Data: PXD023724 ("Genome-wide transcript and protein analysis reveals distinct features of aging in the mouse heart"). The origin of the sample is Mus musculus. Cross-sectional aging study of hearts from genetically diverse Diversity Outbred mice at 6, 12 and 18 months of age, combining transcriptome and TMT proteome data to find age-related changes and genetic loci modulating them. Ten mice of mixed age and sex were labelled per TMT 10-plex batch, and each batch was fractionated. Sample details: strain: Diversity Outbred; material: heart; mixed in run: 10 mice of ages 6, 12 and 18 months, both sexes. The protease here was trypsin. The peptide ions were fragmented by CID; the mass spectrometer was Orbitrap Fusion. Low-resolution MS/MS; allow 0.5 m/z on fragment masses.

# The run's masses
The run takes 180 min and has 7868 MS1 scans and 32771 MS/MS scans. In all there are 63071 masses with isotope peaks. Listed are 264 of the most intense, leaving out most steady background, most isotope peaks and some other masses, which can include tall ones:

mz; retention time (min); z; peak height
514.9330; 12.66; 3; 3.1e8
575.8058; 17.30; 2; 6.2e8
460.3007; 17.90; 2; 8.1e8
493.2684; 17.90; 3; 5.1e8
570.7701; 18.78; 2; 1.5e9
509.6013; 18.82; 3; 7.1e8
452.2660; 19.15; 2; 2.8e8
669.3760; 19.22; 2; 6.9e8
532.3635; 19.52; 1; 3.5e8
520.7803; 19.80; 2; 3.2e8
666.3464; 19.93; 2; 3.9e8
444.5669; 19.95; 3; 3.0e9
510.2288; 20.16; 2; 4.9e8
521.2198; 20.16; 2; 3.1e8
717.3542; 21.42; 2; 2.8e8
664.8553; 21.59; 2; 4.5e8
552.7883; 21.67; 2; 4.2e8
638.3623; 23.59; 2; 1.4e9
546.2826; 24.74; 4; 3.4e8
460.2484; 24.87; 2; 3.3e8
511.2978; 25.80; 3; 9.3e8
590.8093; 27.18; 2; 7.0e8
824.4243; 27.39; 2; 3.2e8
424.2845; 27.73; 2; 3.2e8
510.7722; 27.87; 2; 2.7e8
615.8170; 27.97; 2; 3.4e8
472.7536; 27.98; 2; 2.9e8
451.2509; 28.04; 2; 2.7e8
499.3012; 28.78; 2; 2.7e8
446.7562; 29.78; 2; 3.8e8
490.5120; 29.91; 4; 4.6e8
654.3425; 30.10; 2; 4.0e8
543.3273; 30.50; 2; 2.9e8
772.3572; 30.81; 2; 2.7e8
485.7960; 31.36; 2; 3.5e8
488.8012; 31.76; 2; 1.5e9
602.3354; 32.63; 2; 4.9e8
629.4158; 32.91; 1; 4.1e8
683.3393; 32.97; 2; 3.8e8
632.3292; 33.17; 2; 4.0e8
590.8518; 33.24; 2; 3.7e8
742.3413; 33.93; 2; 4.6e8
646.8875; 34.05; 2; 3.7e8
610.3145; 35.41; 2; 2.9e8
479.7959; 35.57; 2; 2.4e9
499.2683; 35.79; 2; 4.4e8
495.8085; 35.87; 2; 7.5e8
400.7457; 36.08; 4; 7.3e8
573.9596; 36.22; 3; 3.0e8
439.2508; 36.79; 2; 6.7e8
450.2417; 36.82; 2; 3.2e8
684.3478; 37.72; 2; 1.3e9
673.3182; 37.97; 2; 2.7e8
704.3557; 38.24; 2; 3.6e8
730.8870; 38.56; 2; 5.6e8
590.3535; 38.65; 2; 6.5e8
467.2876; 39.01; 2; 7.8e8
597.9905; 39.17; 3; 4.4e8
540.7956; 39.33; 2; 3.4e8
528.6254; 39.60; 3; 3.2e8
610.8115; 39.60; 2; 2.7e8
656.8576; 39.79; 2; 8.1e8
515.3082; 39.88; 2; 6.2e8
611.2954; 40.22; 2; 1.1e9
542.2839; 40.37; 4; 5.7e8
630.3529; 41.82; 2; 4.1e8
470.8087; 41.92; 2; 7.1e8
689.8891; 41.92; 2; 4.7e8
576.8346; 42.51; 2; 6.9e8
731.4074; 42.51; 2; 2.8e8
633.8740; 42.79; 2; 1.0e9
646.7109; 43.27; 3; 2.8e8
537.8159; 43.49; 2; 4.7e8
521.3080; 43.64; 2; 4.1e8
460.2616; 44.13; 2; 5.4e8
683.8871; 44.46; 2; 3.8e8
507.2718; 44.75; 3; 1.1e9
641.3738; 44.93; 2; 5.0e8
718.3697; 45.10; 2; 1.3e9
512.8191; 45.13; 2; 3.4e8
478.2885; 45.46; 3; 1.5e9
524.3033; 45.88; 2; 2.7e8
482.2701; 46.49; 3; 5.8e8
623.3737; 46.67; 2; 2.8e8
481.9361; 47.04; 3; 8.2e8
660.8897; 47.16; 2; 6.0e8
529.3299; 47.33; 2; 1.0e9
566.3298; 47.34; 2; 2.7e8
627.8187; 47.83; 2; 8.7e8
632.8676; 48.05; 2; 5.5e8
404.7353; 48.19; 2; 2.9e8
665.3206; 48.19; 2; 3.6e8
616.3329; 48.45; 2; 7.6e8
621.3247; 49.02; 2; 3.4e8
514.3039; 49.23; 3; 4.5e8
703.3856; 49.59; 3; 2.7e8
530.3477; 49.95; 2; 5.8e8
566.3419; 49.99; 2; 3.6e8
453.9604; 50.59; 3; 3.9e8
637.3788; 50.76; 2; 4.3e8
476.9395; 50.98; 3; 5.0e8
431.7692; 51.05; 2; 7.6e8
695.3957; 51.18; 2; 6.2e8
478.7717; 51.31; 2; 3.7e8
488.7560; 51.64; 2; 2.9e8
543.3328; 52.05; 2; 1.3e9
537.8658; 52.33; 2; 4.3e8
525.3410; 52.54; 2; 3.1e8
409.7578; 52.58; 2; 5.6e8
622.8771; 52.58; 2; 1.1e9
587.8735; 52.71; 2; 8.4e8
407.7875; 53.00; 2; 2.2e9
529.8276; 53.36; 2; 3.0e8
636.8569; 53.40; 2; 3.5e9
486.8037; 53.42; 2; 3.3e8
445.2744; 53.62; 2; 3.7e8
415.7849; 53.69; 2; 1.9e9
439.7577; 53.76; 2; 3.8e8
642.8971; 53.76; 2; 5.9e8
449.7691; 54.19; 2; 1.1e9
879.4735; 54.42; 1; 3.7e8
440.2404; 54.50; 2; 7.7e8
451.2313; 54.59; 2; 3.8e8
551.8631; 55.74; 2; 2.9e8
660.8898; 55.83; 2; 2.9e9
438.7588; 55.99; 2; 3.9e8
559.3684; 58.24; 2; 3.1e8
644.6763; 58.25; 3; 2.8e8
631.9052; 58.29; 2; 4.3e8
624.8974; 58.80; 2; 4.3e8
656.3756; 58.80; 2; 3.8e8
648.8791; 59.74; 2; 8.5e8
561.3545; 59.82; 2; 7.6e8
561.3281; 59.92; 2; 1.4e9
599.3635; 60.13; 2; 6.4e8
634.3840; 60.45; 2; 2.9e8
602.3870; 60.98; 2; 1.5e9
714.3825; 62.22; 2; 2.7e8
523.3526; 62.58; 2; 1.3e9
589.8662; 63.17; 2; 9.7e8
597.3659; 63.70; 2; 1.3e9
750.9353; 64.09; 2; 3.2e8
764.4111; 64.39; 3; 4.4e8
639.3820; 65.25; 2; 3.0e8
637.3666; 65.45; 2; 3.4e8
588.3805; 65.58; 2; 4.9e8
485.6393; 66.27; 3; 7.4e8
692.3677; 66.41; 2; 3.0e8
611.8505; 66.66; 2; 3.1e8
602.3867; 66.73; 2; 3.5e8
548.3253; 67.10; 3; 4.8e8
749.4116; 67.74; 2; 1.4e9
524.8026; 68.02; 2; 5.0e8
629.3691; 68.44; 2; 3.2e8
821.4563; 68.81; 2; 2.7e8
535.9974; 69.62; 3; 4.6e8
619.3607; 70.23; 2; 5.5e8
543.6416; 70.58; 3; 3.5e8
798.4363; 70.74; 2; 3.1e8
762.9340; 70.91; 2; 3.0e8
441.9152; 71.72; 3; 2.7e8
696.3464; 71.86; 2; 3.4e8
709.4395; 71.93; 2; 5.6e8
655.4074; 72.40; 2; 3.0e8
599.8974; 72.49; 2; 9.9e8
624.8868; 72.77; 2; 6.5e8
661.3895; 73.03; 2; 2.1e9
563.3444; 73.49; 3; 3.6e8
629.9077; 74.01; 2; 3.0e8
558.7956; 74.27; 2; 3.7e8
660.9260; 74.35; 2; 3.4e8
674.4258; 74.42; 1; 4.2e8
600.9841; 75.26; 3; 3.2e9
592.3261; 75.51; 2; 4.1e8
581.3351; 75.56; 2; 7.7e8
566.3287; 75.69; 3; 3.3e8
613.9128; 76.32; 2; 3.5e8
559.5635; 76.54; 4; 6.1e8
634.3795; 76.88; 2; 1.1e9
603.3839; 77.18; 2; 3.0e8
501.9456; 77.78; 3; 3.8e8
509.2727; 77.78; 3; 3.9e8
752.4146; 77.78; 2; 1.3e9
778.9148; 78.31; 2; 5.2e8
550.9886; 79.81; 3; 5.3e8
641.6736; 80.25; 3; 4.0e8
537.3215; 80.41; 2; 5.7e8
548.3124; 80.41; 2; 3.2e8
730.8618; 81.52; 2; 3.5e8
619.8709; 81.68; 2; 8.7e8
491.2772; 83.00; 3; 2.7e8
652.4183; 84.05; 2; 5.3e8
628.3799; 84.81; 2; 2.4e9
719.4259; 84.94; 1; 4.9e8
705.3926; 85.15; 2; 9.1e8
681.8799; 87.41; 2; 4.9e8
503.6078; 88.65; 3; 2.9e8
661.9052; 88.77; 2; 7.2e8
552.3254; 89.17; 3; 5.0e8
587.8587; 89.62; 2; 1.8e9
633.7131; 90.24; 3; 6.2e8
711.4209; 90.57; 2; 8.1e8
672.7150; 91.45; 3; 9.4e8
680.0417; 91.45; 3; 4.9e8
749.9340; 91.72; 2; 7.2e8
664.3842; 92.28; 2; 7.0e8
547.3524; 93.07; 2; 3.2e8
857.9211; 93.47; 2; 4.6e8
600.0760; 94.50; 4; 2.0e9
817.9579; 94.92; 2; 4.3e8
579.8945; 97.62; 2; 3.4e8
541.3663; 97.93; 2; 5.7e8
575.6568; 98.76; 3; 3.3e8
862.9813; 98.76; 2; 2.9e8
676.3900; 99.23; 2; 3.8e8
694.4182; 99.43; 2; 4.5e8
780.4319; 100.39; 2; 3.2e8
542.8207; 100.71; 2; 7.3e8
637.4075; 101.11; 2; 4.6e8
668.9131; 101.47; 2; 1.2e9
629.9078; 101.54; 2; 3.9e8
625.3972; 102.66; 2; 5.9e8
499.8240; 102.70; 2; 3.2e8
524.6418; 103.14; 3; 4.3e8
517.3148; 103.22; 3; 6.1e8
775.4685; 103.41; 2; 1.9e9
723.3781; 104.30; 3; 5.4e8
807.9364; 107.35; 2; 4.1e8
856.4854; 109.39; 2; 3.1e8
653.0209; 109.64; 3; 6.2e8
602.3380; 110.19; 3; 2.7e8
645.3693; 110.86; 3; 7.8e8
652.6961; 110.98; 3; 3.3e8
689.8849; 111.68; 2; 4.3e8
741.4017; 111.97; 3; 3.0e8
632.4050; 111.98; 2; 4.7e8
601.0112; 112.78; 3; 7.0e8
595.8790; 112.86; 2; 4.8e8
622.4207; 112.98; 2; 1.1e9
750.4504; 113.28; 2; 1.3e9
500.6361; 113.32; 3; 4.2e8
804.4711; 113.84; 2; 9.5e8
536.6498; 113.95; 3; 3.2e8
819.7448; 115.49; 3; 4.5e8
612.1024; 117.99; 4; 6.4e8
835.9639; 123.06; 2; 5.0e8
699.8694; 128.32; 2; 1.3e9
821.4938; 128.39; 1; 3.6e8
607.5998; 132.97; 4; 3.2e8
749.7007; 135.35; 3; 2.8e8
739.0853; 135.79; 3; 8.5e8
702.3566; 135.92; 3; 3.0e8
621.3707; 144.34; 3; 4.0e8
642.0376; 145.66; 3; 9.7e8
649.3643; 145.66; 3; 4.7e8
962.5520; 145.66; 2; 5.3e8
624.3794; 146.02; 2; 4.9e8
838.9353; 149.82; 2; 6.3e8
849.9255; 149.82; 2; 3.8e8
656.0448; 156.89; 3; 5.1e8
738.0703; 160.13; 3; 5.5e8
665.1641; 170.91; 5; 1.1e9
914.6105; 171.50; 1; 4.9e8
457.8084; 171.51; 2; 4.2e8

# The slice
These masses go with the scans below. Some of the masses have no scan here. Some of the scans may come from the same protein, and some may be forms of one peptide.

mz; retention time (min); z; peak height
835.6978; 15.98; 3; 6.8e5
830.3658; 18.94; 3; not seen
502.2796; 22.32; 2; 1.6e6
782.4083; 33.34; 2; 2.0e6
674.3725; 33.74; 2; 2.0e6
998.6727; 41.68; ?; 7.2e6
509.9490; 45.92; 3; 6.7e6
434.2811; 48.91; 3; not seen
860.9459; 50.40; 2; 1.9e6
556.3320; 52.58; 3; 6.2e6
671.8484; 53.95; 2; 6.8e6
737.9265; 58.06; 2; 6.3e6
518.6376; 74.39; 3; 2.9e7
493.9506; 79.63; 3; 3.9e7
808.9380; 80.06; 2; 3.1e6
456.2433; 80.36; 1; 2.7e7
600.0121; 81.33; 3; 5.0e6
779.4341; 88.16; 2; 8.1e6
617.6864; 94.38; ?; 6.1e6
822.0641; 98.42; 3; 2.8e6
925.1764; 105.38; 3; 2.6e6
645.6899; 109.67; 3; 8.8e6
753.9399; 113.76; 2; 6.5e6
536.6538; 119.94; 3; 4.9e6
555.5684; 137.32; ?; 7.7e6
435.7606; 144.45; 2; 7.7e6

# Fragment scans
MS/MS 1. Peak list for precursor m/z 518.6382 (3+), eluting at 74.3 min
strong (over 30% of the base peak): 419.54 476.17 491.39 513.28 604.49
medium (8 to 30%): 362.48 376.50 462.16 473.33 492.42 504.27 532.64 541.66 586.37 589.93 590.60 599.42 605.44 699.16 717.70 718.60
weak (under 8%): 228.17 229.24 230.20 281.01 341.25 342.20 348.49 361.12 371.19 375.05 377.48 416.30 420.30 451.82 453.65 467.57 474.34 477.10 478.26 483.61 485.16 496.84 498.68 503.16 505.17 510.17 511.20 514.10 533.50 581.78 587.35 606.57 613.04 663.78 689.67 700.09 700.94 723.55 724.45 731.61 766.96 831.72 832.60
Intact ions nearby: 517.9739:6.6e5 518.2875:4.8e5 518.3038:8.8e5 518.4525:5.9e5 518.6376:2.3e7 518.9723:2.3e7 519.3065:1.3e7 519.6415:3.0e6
First choice: unknown

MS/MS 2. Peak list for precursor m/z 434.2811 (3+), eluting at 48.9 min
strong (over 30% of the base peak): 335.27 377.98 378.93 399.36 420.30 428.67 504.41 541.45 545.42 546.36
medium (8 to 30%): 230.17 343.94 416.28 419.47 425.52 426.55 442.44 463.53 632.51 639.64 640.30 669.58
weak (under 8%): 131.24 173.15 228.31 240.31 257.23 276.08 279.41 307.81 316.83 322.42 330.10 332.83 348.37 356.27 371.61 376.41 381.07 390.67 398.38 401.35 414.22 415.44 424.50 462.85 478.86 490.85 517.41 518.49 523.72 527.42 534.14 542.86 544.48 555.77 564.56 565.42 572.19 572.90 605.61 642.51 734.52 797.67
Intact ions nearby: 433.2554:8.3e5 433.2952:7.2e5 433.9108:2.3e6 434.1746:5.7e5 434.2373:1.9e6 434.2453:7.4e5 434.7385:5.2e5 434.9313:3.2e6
First choice: [TMT6plex]-LVVQQAGK[TMT6plex] [0.95]
Protein: Obscurin (Obscn, A2AAJ9)
Annotation: b5++ = 399.36, b4++ = 335.27, y3 = 504.41, b3 = 541.45, precursor-H2O+++ = 428.67, b4 = 669.58, b2 = 442.44, y2-NH3 = 416.28, y4 = 632.51, b7++ = 463.53, y4++ = 316.83, y1 = 376.41, b5 = 797.67

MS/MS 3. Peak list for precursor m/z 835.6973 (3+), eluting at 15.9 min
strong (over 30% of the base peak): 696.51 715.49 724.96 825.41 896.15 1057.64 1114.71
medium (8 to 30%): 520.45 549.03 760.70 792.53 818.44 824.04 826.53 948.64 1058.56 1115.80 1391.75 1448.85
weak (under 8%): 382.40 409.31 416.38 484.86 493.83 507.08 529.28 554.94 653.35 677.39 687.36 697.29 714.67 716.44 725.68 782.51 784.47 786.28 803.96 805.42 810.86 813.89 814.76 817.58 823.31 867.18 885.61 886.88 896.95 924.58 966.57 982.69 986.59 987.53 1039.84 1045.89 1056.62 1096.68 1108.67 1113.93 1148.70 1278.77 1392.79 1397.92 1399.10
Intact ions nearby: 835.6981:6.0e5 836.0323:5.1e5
First choice: [TMT6plex]-GEP[Oxidation]GEP[Oxidation]GTAGP[Oxidation]P[Oxidation]GPSVGDEDSM[Oxidation]R [0.70]
Protein: Collagen alpha-2(IV) chain (Col4a2, P08122), if the peptide is right
Annotation: y13++ = 696.51, b10 = 1114.71, b5 = 715.49, y14++ = 724.96, b9 = 1057.64, y7 = 825.41, y18++ = 896.15, b9 isotope = 1058.56, b10 isotope = 1115.80, y7 isotope = 826.53, y13 = 1391.75, y14 = 1448.85, y15++ = 760.70, b5 isotope = 716.44, b8 = 986.59, y8 = 924.58, b2 = 416.38, y10 = 1108.67, y5 = 653.35, b8 isotope = 987.53, b10-H2O = 1096.68, y13 isotope = 1392.79, y12 = 1278.77, b15-H2O++ = 782.51, y3 = 409.31, y10++ = 554.94, b13 = 1397.92, b7 = 885.61, b13 isotope = 1399.10

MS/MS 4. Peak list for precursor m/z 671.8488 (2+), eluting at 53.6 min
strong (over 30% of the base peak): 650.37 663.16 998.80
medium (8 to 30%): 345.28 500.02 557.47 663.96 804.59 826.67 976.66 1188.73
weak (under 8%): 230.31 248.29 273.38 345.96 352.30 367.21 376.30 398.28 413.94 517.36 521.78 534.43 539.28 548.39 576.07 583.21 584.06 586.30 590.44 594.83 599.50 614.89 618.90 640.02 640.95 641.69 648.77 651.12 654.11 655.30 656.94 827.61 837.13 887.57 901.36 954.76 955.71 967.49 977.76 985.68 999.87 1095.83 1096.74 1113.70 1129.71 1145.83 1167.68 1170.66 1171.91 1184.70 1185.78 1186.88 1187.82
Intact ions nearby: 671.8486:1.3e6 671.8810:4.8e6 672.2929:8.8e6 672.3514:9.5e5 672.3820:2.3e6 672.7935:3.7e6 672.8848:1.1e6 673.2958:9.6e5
First choice: no reliable match

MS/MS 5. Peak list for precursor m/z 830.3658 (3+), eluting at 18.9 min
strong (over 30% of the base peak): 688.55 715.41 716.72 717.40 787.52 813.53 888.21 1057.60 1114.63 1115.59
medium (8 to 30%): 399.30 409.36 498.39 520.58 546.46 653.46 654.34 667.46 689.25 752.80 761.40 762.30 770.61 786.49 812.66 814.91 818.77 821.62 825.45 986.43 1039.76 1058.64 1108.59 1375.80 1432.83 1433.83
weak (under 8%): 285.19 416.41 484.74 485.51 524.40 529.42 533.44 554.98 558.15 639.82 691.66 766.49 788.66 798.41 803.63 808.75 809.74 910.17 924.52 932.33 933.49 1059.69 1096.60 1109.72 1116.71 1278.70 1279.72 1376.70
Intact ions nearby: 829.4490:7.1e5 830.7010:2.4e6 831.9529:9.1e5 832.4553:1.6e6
First choice: [TMT6plex]-GEP[Oxidation]GEP[Oxidation]GTAGPP[Oxidation]GPSVGDEDSM[Oxidation]R [0.70]
Protein: Collagen alpha-2(IV) chain (Col4a2, P08122), if the peptide is right
Annotation: y13++ = 688.55, b10 = 1114.63, b5 = 715.41, y14++ = 716.72, b9 = 1057.60, y18++ = 888.21, b10 isotope = 1115.59, b9 isotope = 1058.64, y10 = 1108.59, y7 = 825.45, y14 = 1432.83, b8 = 986.43, y14 isotope = 1433.83, b2-NH3 = 399.30, y15++ = 752.80, y5 = 653.46, y13 = 1375.80, y3 = 409.36, b10-H2O = 1096.60, b2 = 416.41, y4 = 524.40, b13++ = 691.66, b3 = 529.42, y8 = 924.52, y12++ = 639.82, y10++ = 554.98, y13 isotope = 1376.70, b18-H2O++ = 910.17, y12 = 1278.70, y12 isotope = 1279.72, y10 isotope = 1109.72

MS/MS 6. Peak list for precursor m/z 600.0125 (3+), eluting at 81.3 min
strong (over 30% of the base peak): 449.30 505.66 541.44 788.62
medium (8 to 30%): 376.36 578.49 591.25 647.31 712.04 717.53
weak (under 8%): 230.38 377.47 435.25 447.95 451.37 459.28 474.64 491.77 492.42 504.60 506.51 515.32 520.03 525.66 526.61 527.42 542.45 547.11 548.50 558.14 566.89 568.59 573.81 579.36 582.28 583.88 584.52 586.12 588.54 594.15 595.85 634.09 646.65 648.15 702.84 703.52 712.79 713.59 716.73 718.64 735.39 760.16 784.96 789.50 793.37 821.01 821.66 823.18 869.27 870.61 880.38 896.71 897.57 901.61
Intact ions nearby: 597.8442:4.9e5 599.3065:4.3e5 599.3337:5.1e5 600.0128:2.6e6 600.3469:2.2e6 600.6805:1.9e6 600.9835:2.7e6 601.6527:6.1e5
First choice: [TMT6plex]-AC[Carbamidomethyl]LEGHLAIVEK[TMT6plex] [0.99]
Protein: Ankyrin repeat domain-containing protein 1 (Ankrd1, Q9CR42)
Annotation: b8++ = 541.44, b7++ = 505.66, b6++ = 449.30, y5 = 788.62, y4 = 717.53, b10++ = 647.31, y1 = 376.36, b11++ = 712.04, y6 = 901.61, b4 = 703.52, y8++ = 548.50, y1 isotope = 377.47, b6 = 897.57, y4 isotope = 718.64, y5 isotope = 789.50

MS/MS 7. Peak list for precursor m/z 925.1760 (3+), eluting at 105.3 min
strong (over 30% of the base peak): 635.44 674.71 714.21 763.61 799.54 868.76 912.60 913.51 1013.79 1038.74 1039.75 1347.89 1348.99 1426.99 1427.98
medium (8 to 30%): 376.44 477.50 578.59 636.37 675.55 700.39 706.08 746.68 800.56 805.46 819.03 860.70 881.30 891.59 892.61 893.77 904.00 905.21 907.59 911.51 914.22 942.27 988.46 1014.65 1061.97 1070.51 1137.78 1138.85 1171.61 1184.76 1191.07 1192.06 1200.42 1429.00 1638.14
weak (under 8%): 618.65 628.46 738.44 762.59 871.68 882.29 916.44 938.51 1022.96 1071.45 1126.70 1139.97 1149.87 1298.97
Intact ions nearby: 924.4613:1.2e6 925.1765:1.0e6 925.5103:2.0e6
First choice: [TMT6plex]-NENLVITGNNQPIVFQQGTTK[TMT6plex] [0.99]
Protein: Beta-sarcoglycan (Sgcb, P82349)
Annotation: b11++ = 714.21, b6 = 912.60, y7 = 1038.74, y10 = 1347.89, y10++ = 674.71, b14++ = 868.76, y10 isotope = 1348.99, y4 = 635.44, b5 = 799.54, b11 = 1426.99, y7 isotope = 1039.75, b7 = 1013.79, y5 = 763.61, y6 = 891.59, y8 = 1137.78, y1 = 376.44, y16++ = 988.46, y8 isotope = 1138.85, b17++ = 1070.51, y6 isotope = 892.61, b5 isotope = 800.56, y4 isotope = 636.37, b13++ = 819.03, y3 = 578.59, b4 = 700.39, y14++ = 881.30, b15++ = 942.27, b9 = 1184.76, y2 = 477.50, b7 isotope = 1014.65, b12++ = 762.59, y11++ = 738.44, b10 = 1298.97

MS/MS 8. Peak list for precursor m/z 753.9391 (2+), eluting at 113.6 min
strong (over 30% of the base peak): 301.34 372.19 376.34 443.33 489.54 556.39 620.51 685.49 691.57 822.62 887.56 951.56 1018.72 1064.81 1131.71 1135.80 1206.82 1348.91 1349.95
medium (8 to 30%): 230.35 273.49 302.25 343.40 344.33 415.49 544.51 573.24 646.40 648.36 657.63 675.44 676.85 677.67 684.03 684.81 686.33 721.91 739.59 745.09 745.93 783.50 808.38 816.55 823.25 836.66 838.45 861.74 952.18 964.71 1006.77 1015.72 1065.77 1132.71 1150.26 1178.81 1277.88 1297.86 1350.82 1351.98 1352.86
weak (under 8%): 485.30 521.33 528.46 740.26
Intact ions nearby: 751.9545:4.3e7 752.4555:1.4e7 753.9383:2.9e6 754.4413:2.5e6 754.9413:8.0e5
First choice: [TMT6plex]-AAALEMAMIK[TMT6plex] [0.99]
Protein: Acyl-Coenzyme A dehydrogenase family, member 12 (Acad12, D3Z7X0)
Annotation: y1 = 376.34, b8 = 1018.72, b5 = 685.49, b7 = 887.56, b3 = 443.33, y5 = 822.62, y3 = 620.51, y6 = 951.56, b9 = 1131.71, y4 = 691.57, b4 = 556.39, y9 = 1206.82, y8 = 1135.80, y2 = 489.54, y7 = 1064.81, b1 = 301.34, b6 = 816.55, precursor-H2O++ = 745.09, b5 isotope = 686.33, b9 isotope = 1132.71, a3 = 415.49, a2 = 344.33, y7 isotope = 1065.77, a4 = 528.46

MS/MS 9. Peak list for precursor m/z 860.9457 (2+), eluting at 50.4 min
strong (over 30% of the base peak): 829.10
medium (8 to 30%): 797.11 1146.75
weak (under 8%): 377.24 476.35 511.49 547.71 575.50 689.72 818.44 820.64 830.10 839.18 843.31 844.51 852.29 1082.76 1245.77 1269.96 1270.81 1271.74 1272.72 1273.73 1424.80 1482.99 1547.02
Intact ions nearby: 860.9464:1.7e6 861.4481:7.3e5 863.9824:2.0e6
First choice: [TMT6plex]-M[Oxidation]VVPSM[Oxidation]ANQVIDR [0.90]
Protein: Acyl-Coenzyme A dehydrogenase family, member 12 (Acad12, D3Z7X0)
Annotation: y10 = 1146.75, b3 = 575.50, precursor-H2O++ = 852.29, b12 = 1547.02

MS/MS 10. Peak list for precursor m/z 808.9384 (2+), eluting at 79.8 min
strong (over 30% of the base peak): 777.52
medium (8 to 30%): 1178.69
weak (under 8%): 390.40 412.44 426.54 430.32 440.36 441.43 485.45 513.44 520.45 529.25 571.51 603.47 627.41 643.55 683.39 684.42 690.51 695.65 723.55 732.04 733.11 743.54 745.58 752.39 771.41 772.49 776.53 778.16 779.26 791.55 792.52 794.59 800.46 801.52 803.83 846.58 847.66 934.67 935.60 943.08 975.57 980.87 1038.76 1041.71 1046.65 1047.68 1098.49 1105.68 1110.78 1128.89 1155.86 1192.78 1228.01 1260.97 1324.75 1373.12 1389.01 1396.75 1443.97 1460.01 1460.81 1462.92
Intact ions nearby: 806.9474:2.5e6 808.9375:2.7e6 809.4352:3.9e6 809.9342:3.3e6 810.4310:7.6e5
First choice: [TMT6plex]-PIMAEYYGSK[TMT6plex] [0.85]
Protein: Inhibitor of carbonic anhydrase (Inhca, Q9DBD0)
Annotation: b3 = 571.51, b5 = 771.41, b6 = 934.67, y3 = 520.45, y7 = 1046.65, b2 = 440.36, b5 isotope = 772.49, y4 = 683.39, y5 = 846.58, b6 isotope = 935.60

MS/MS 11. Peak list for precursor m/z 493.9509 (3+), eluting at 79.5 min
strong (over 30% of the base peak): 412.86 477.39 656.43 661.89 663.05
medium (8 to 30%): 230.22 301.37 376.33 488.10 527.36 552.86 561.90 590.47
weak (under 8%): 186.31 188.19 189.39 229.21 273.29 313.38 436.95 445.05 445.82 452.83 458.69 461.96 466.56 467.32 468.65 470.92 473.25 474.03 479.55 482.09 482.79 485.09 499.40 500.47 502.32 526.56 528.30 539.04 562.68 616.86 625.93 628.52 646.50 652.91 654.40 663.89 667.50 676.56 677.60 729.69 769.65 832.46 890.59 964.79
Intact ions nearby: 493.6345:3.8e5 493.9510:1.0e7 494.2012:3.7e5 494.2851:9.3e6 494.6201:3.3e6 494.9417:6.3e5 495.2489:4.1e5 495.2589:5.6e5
First choice: [TMT6plex]-APEEILAEK[TMT6plex] with a sodium ion in place of a proton (+21.982 Da); the site is not settled [0.40]
Protein: Carboxylesterase 1C (Ces1c, P23953) (or a close relative), if the peptide is right
Annotation: y5++ = 412.86, y6++ or b7++ = 477.39, b4 = 656.43, y2 or b3 = 527.36, y8++ = 590.47, precursor-H2O+++ = 488.10, y1 = 376.33, b8++ = 552.86, b1 = 301.37, a1 = 273.29, a3 = 499.40

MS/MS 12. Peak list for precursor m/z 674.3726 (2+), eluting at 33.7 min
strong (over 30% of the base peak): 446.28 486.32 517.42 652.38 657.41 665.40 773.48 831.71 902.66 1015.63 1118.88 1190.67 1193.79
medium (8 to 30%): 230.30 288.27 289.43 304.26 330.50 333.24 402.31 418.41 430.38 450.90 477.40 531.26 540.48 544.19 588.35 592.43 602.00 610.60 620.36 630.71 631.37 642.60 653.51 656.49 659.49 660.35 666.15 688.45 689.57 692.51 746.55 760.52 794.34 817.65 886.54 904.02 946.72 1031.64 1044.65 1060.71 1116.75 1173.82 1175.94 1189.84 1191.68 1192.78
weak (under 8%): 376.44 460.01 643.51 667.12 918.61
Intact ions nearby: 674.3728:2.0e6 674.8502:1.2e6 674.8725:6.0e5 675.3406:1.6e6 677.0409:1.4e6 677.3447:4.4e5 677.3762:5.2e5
First choice: [TMT6plex]-SEAAASATAALR [0.99]
Protein: Junction-mediating and -regulatory protein (Jmy, Q9QXM1)
Annotation: precursor-H2O++ = 665.40, y10 = 902.66, b3 = 517.42, y9 = 831.71, b2 = 446.28, y11 = 1031.64, y8 = 760.52, b5 = 659.49, a2 = 418.41, b10 = 1060.71, b7 = 817.65, b4 = 588.35, b11 = 1173.82, y2 = 288.27, a5 = 631.37, y4 = 430.38, b6 = 746.55, b8 = 918.61

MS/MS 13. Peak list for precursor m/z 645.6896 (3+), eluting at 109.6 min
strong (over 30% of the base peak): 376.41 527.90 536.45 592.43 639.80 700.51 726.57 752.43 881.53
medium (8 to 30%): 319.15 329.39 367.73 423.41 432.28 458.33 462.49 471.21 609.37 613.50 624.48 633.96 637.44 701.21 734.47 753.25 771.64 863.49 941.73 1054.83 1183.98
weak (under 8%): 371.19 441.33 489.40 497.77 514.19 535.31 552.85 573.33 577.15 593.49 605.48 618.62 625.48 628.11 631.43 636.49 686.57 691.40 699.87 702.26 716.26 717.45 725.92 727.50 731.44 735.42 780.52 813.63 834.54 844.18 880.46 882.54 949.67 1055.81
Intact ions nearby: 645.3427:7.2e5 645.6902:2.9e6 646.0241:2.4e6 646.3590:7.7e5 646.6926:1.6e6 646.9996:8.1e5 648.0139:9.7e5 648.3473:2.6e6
First choice: [TMT6plex]-VQGVISQLEDTC[Carbamidomethyl]K[TMT6plex] [0.99]
Protein: Tripartite motif-containing 55 (Trim55, G3X8Y1)
Annotation: b11++ = 700.51, y1 = 376.41, b8++ = 527.90, y2 = 536.45, precursor-H2O+++ = 639.80, b5 = 726.57, y5 = 881.53, b9++ = 592.43, y4 = 752.43, y5-H2O = 863.49, b12-H2O++ = 771.64, b8 = 1054.83, b7 = 941.73, y4-H2O = 734.47, y3 = 637.44, b7++ = 471.21, b4 = 613.50, b7-H2O++ = 462.49, y4 isotope = 753.25, b1 = 329.39, y6++ = 497.77, b6 = 813.63, b12++ = 780.52, b5 isotope = 727.50, y8++ = 605.48, y5++ = 441.33, y5 isotope = 882.54, b8 isotope = 1055.81

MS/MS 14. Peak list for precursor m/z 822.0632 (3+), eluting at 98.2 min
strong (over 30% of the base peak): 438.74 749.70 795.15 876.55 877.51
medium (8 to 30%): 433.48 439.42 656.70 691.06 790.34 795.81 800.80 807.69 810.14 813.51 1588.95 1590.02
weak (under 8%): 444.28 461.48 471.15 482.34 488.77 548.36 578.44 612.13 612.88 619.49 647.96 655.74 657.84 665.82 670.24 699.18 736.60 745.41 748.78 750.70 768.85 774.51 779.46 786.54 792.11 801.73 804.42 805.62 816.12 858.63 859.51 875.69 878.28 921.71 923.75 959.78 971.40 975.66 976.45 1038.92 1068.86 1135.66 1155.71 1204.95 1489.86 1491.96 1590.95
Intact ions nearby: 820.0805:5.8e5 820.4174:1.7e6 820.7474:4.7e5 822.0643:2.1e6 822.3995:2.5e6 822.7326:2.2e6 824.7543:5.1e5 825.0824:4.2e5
First choice: [TMT6plex]-ETAAATFFSSSC[Carbamidomethyl]VPC[Carbamidomethyl]ADGK[TMT6plex] [0.99]
Protein: Inhibitor of carbonic anhydrase (Inhca, Q9DBD0)
Annotation: y6 = 876.55, y6 isotope = 877.51, b13++ = 795.15, y6++ = 438.74, y2 = 433.48, b13 = 1588.95, b11-H2O++ = 656.70, y7 = 975.66, y3 = 548.36, y4 = 619.49, b12-H2O++ = 736.60, b7 = 921.71, b6 = 774.51, b9 = 1155.71, y8 = 1135.66, b12 = 1489.86, b9++ = 578.44, y11++ = 699.18, y9++ = 612.13, y6-NH3 = 859.51, y6-H2O = 858.63, y5 = 779.46

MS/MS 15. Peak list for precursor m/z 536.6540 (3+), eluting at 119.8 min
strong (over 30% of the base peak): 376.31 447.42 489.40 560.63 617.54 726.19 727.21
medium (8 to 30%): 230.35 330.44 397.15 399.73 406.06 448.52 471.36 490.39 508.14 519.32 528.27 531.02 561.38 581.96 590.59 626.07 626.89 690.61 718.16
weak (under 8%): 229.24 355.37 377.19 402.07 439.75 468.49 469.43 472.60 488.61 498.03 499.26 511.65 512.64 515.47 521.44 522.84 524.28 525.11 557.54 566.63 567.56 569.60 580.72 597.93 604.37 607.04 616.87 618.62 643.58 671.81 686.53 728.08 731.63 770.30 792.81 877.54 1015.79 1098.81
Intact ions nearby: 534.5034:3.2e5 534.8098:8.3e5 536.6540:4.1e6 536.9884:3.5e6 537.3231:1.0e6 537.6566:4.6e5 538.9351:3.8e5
First choice: none found

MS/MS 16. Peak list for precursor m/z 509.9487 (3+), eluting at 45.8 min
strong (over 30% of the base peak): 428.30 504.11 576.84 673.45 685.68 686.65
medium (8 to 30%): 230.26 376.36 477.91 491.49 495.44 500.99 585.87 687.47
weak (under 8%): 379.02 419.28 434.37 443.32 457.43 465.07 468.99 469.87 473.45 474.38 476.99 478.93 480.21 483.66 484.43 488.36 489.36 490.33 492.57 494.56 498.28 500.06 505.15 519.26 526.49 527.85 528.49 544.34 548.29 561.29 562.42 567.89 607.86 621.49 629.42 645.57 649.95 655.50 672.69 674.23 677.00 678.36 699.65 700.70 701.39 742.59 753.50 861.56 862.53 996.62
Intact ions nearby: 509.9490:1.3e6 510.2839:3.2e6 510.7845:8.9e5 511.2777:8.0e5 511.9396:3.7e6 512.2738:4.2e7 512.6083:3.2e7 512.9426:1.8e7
First choice: unassigned

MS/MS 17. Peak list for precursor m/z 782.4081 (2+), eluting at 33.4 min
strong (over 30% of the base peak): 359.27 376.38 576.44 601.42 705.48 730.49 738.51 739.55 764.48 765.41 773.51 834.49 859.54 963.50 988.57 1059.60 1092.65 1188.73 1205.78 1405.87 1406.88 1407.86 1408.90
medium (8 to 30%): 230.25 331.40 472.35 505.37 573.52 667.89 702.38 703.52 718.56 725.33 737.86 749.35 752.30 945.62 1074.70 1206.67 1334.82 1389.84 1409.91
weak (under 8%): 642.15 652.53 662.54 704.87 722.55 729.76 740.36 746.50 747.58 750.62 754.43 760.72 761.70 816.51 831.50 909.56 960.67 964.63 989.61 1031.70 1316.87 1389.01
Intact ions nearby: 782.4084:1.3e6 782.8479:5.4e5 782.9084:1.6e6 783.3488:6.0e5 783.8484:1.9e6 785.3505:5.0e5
First choice: [TMT6plex]-ELEEEEAEK[TMT6plex] [0.99]
Protein: Phosducin-like protein 3 (Pdcl3, Q8BVF2)
Annotation: precursor-H2O++ = 773.51, b8 = 1188.73, b3 = 601.42, y3 = 576.44, y1 = 376.38, y8 = 1205.78, y6 = 963.50, b6 = 988.57, y4 = 705.48, y7 = 1092.65, y5 = 834.49, b1 = 359.27, b4 = 730.49, b5 = 859.54, b7 = 1059.60, b2 = 472.35, y2 = 505.37, a1 = 331.40, a3 = 573.52, y8 isotope = 1206.67, y7-H2O = 1074.70, a4 = 702.38, y6-H2O = 945.62, b6 isotope = 989.61, y6 isotope = 964.63, a7 = 1031.70, y5-H2O = 816.51, a5 = 831.50

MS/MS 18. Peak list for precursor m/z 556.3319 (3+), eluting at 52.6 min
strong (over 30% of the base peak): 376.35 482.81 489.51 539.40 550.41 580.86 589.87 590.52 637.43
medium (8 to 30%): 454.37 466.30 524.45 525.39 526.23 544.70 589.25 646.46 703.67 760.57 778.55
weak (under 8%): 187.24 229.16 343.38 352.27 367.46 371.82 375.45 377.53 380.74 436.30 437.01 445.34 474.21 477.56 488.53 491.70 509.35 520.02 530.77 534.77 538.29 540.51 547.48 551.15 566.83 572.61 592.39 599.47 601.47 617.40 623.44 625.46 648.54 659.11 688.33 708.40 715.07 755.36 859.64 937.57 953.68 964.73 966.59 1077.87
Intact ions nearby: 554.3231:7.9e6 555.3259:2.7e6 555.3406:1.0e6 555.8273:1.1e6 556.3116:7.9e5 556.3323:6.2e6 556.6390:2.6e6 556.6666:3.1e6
First choice: [TMT6plex]-HVPSQEGLTLK[TMT6plex] [0.99]
Protein: Obscurin (Obscn, A2AAJ9)
Annotation: y3 = 590.52, y1 = 376.35, precursor-H2O+++ = 550.41, y2 = 489.51, b8++ = 539.40, b9++ = 589.87, b9-H2O++ = 580.86, b7++ = 482.81, b10-H2O++ = 637.43, b10++ = 646.46, b6++ = 454.37, b2 = 466.30, y5 = 760.57, b5 = 778.55, y4 = 703.67, y9++ = 601.47, y1 isotope = 377.53, y7++ = 509.35, b7 = 964.73, b1 = 367.46

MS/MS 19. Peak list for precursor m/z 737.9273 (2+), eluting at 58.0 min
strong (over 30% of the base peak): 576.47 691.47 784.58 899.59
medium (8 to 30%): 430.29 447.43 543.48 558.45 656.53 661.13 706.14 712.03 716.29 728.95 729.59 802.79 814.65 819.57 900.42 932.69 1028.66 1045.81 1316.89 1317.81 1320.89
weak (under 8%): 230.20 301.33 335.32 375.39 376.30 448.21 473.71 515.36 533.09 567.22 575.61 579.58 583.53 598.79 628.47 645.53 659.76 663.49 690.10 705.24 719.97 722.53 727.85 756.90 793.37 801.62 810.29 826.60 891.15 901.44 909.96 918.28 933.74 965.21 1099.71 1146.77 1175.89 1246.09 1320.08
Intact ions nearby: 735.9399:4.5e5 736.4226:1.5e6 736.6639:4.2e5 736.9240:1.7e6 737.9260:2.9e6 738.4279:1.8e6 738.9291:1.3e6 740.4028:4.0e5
First choice: [TMT6plex]-AELLQN[Deamidated]EAK[TMT6plex] [0.99]
Protein: Laminin subunit beta-1 (Lamb1, P02469)
Annotation: y3 = 576.47, b6 = 899.59, b5 = 784.58, y4 = 691.47, b4 = 656.53, b3 = 543.48, precursor-H2O++ = 728.95, y2 = 447.43, y5 = 819.57, b2 = 430.29, b7 = 1028.66, y7 = 1045.81, y3-H2O = 558.45, y6 = 932.69, b6 isotope = 900.42, b1 = 301.33, y5-H2O = 801.62, b8 = 1099.71, y1 = 376.30, a3 = 515.36, y6 isotope = 933.74

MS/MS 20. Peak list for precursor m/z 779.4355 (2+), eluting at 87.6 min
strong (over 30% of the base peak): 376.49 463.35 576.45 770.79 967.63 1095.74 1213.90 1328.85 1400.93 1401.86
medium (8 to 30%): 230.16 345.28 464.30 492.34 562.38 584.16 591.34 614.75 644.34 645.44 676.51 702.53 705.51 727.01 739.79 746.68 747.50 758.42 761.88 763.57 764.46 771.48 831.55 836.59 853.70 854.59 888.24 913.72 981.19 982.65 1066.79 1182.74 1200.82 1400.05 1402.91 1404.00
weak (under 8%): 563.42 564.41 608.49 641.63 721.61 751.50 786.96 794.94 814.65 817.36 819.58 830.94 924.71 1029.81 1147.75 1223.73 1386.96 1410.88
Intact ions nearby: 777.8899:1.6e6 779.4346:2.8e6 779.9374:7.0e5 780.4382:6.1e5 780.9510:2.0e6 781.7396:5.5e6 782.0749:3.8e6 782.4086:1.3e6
First choice: [TMT6plex]-DFVNNYLSK[TMT6plex] [0.99]
Protein: Mitochondrial inner membrane m-AAA protease component AFG3L2 (Afg3l2, Q8JZQ2)
Annotation: precursor-H2O++ = 770.79, y6 = 967.63, y2 = 463.35, y8 = 1213.90, b7 = 1095.74, y1 = 376.49, y3 = 576.45, y7 = 1066.79, b6 = 982.65, b8 = 1182.74, b1 = 345.28, b3 = 591.34, b4 = 705.51, b2 = 492.34, y4 = 739.79, y5 = 853.70, y5-NH3 = 836.59, b5 = 819.58, y4-H2O = 721.61

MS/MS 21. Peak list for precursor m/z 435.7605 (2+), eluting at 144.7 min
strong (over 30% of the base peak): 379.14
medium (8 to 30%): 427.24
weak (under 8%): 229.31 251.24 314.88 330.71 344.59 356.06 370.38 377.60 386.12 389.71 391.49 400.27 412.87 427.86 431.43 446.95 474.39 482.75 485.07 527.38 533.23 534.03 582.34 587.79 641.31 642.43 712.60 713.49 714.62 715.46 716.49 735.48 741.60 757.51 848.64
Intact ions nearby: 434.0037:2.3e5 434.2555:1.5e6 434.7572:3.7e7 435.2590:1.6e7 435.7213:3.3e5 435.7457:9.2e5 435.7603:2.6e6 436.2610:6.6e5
First choice: unidentified

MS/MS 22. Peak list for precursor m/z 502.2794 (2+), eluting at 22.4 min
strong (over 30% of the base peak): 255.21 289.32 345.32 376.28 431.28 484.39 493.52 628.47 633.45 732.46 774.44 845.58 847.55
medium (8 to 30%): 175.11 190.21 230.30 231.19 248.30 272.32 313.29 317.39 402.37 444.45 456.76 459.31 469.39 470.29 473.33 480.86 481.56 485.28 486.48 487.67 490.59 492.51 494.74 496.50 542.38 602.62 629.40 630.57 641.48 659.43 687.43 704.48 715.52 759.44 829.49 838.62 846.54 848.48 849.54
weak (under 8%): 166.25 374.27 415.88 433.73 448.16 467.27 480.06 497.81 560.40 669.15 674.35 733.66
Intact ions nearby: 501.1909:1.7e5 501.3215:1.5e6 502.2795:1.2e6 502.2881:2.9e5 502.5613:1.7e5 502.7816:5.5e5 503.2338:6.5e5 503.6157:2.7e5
First choice: [TMT6plex]-SGVC[Carbamidomethyl]VPR [0.95]
Protein: Apolipoprotein M (Apom, Q9Z1R3)
Annotation: precursor-H2O++ = 493.52, b5 = 732.46, y2-NH3 = 255.21, b4 = 633.45, a1 = 289.32, y6 = 687.43, y1 = 175.11, b6 = 829.49, a5 = 704.48, b3 = 473.33, b1 = 317.39, y2 = 272.32, b5 isotope = 733.66, b2 = 374.27

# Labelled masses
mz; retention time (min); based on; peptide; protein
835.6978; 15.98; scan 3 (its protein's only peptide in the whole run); [TMT6plex]-GEP[Oxidation]GEP[Oxidation]GTAGP[Oxidation]P[Oxidation]GPSVGDEDSM[Oxidation]R (uncertain); Col4a2, if the peptide is right (rests on one peptide)
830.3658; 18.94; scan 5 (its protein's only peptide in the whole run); [TMT6plex]-GEP[Oxidation]GEP[Oxidation]GTAGPP[Oxidation]GPSVGDEDSM[Oxidation]R (uncertain); Col4a2, if the peptide is right (rests on one peptide)
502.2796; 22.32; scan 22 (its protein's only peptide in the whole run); [TMT6plex]-SGVC[Carbamidomethyl]VPR; Apom (rests on one peptide)
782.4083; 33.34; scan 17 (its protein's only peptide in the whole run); [TMT6plex]-ELEEEEAEK[TMT6plex]; Pdcl3 (rests on one peptide)
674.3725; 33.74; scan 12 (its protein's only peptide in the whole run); [TMT6plex]-SEAAASATAALR; Jmy (rests on one peptide)
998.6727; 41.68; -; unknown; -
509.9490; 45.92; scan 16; unknown; -
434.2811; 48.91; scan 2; [TMT6plex]-LVVQQAGK[TMT6plex]; Obscn
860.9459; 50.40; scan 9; [TMT6plex]-M[Oxidation]VVPSM[Oxidation]ANQVIDR; Acad12
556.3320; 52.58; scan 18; [TMT6plex]-HVPSQEGLTLK[TMT6plex]; Obscn
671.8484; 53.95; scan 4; unknown; -
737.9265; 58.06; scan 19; [TMT6plex]-AELLQN[Deamidated]EAK[TMT6plex]; Lamb1
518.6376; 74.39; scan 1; unknown; -
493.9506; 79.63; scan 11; [TMT6plex]-APEEILAEK[TMT6plex] with a sodium ion in place of a proton (+21.982 Da); the site is not settled (only a guess); Ces1c (or a close relative), if the peptide is right
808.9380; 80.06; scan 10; [TMT6plex]-PIMAEYYGSK[TMT6plex]; Inhca
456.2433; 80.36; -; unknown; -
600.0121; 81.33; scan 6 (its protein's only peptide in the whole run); [TMT6plex]-AC[Carbamidomethyl]LEGHLAIVEK[TMT6plex]; Ankrd1 (rests on one peptide)
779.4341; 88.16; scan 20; [TMT6plex]-DFVNNYLSK[TMT6plex]; Afg3l2
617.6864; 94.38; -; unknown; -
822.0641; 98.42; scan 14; [TMT6plex]-ETAAATFFSSSC[Carbamidomethyl]VPC[Carbamidomethyl]ADGK[TMT6plex]; Inhca
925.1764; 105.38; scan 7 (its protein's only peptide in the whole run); [TMT6plex]-NENLVITGNNQPIVFQQGTTK[TMT6plex]; Sgcb (rests on one peptide)
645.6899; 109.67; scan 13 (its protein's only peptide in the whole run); [TMT6plex]-VQGVISQLEDTC[Carbamidomethyl]K[TMT6plex]; Trim55 (rests on one peptide)
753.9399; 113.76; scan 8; [TMT6plex]-AAALEMAMIK[TMT6plex]; Acad12
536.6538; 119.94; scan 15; unknown; -
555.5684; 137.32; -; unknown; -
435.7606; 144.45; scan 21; unknown; -

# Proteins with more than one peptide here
- Scans 2 and 18: 2 peptides of Obscurin (Obscn, A2AAJ9). These scans cover residues 920-927 and 3393-3403 of its 8886 residues.
- Scans 8 and 9: 2 peptides of Acyl-Coenzyme A dehydrogenase family, member 12 (Acad12, D3Z7X0). These scans cover residues 479-501 of its 555 residues.
- Scans 10 and 14: 2 peptides of Inhibitor of carbonic anhydrase (Inhca, Q9DBD0). These scans cover residues 98-107 and 161-179 of its 700 residues.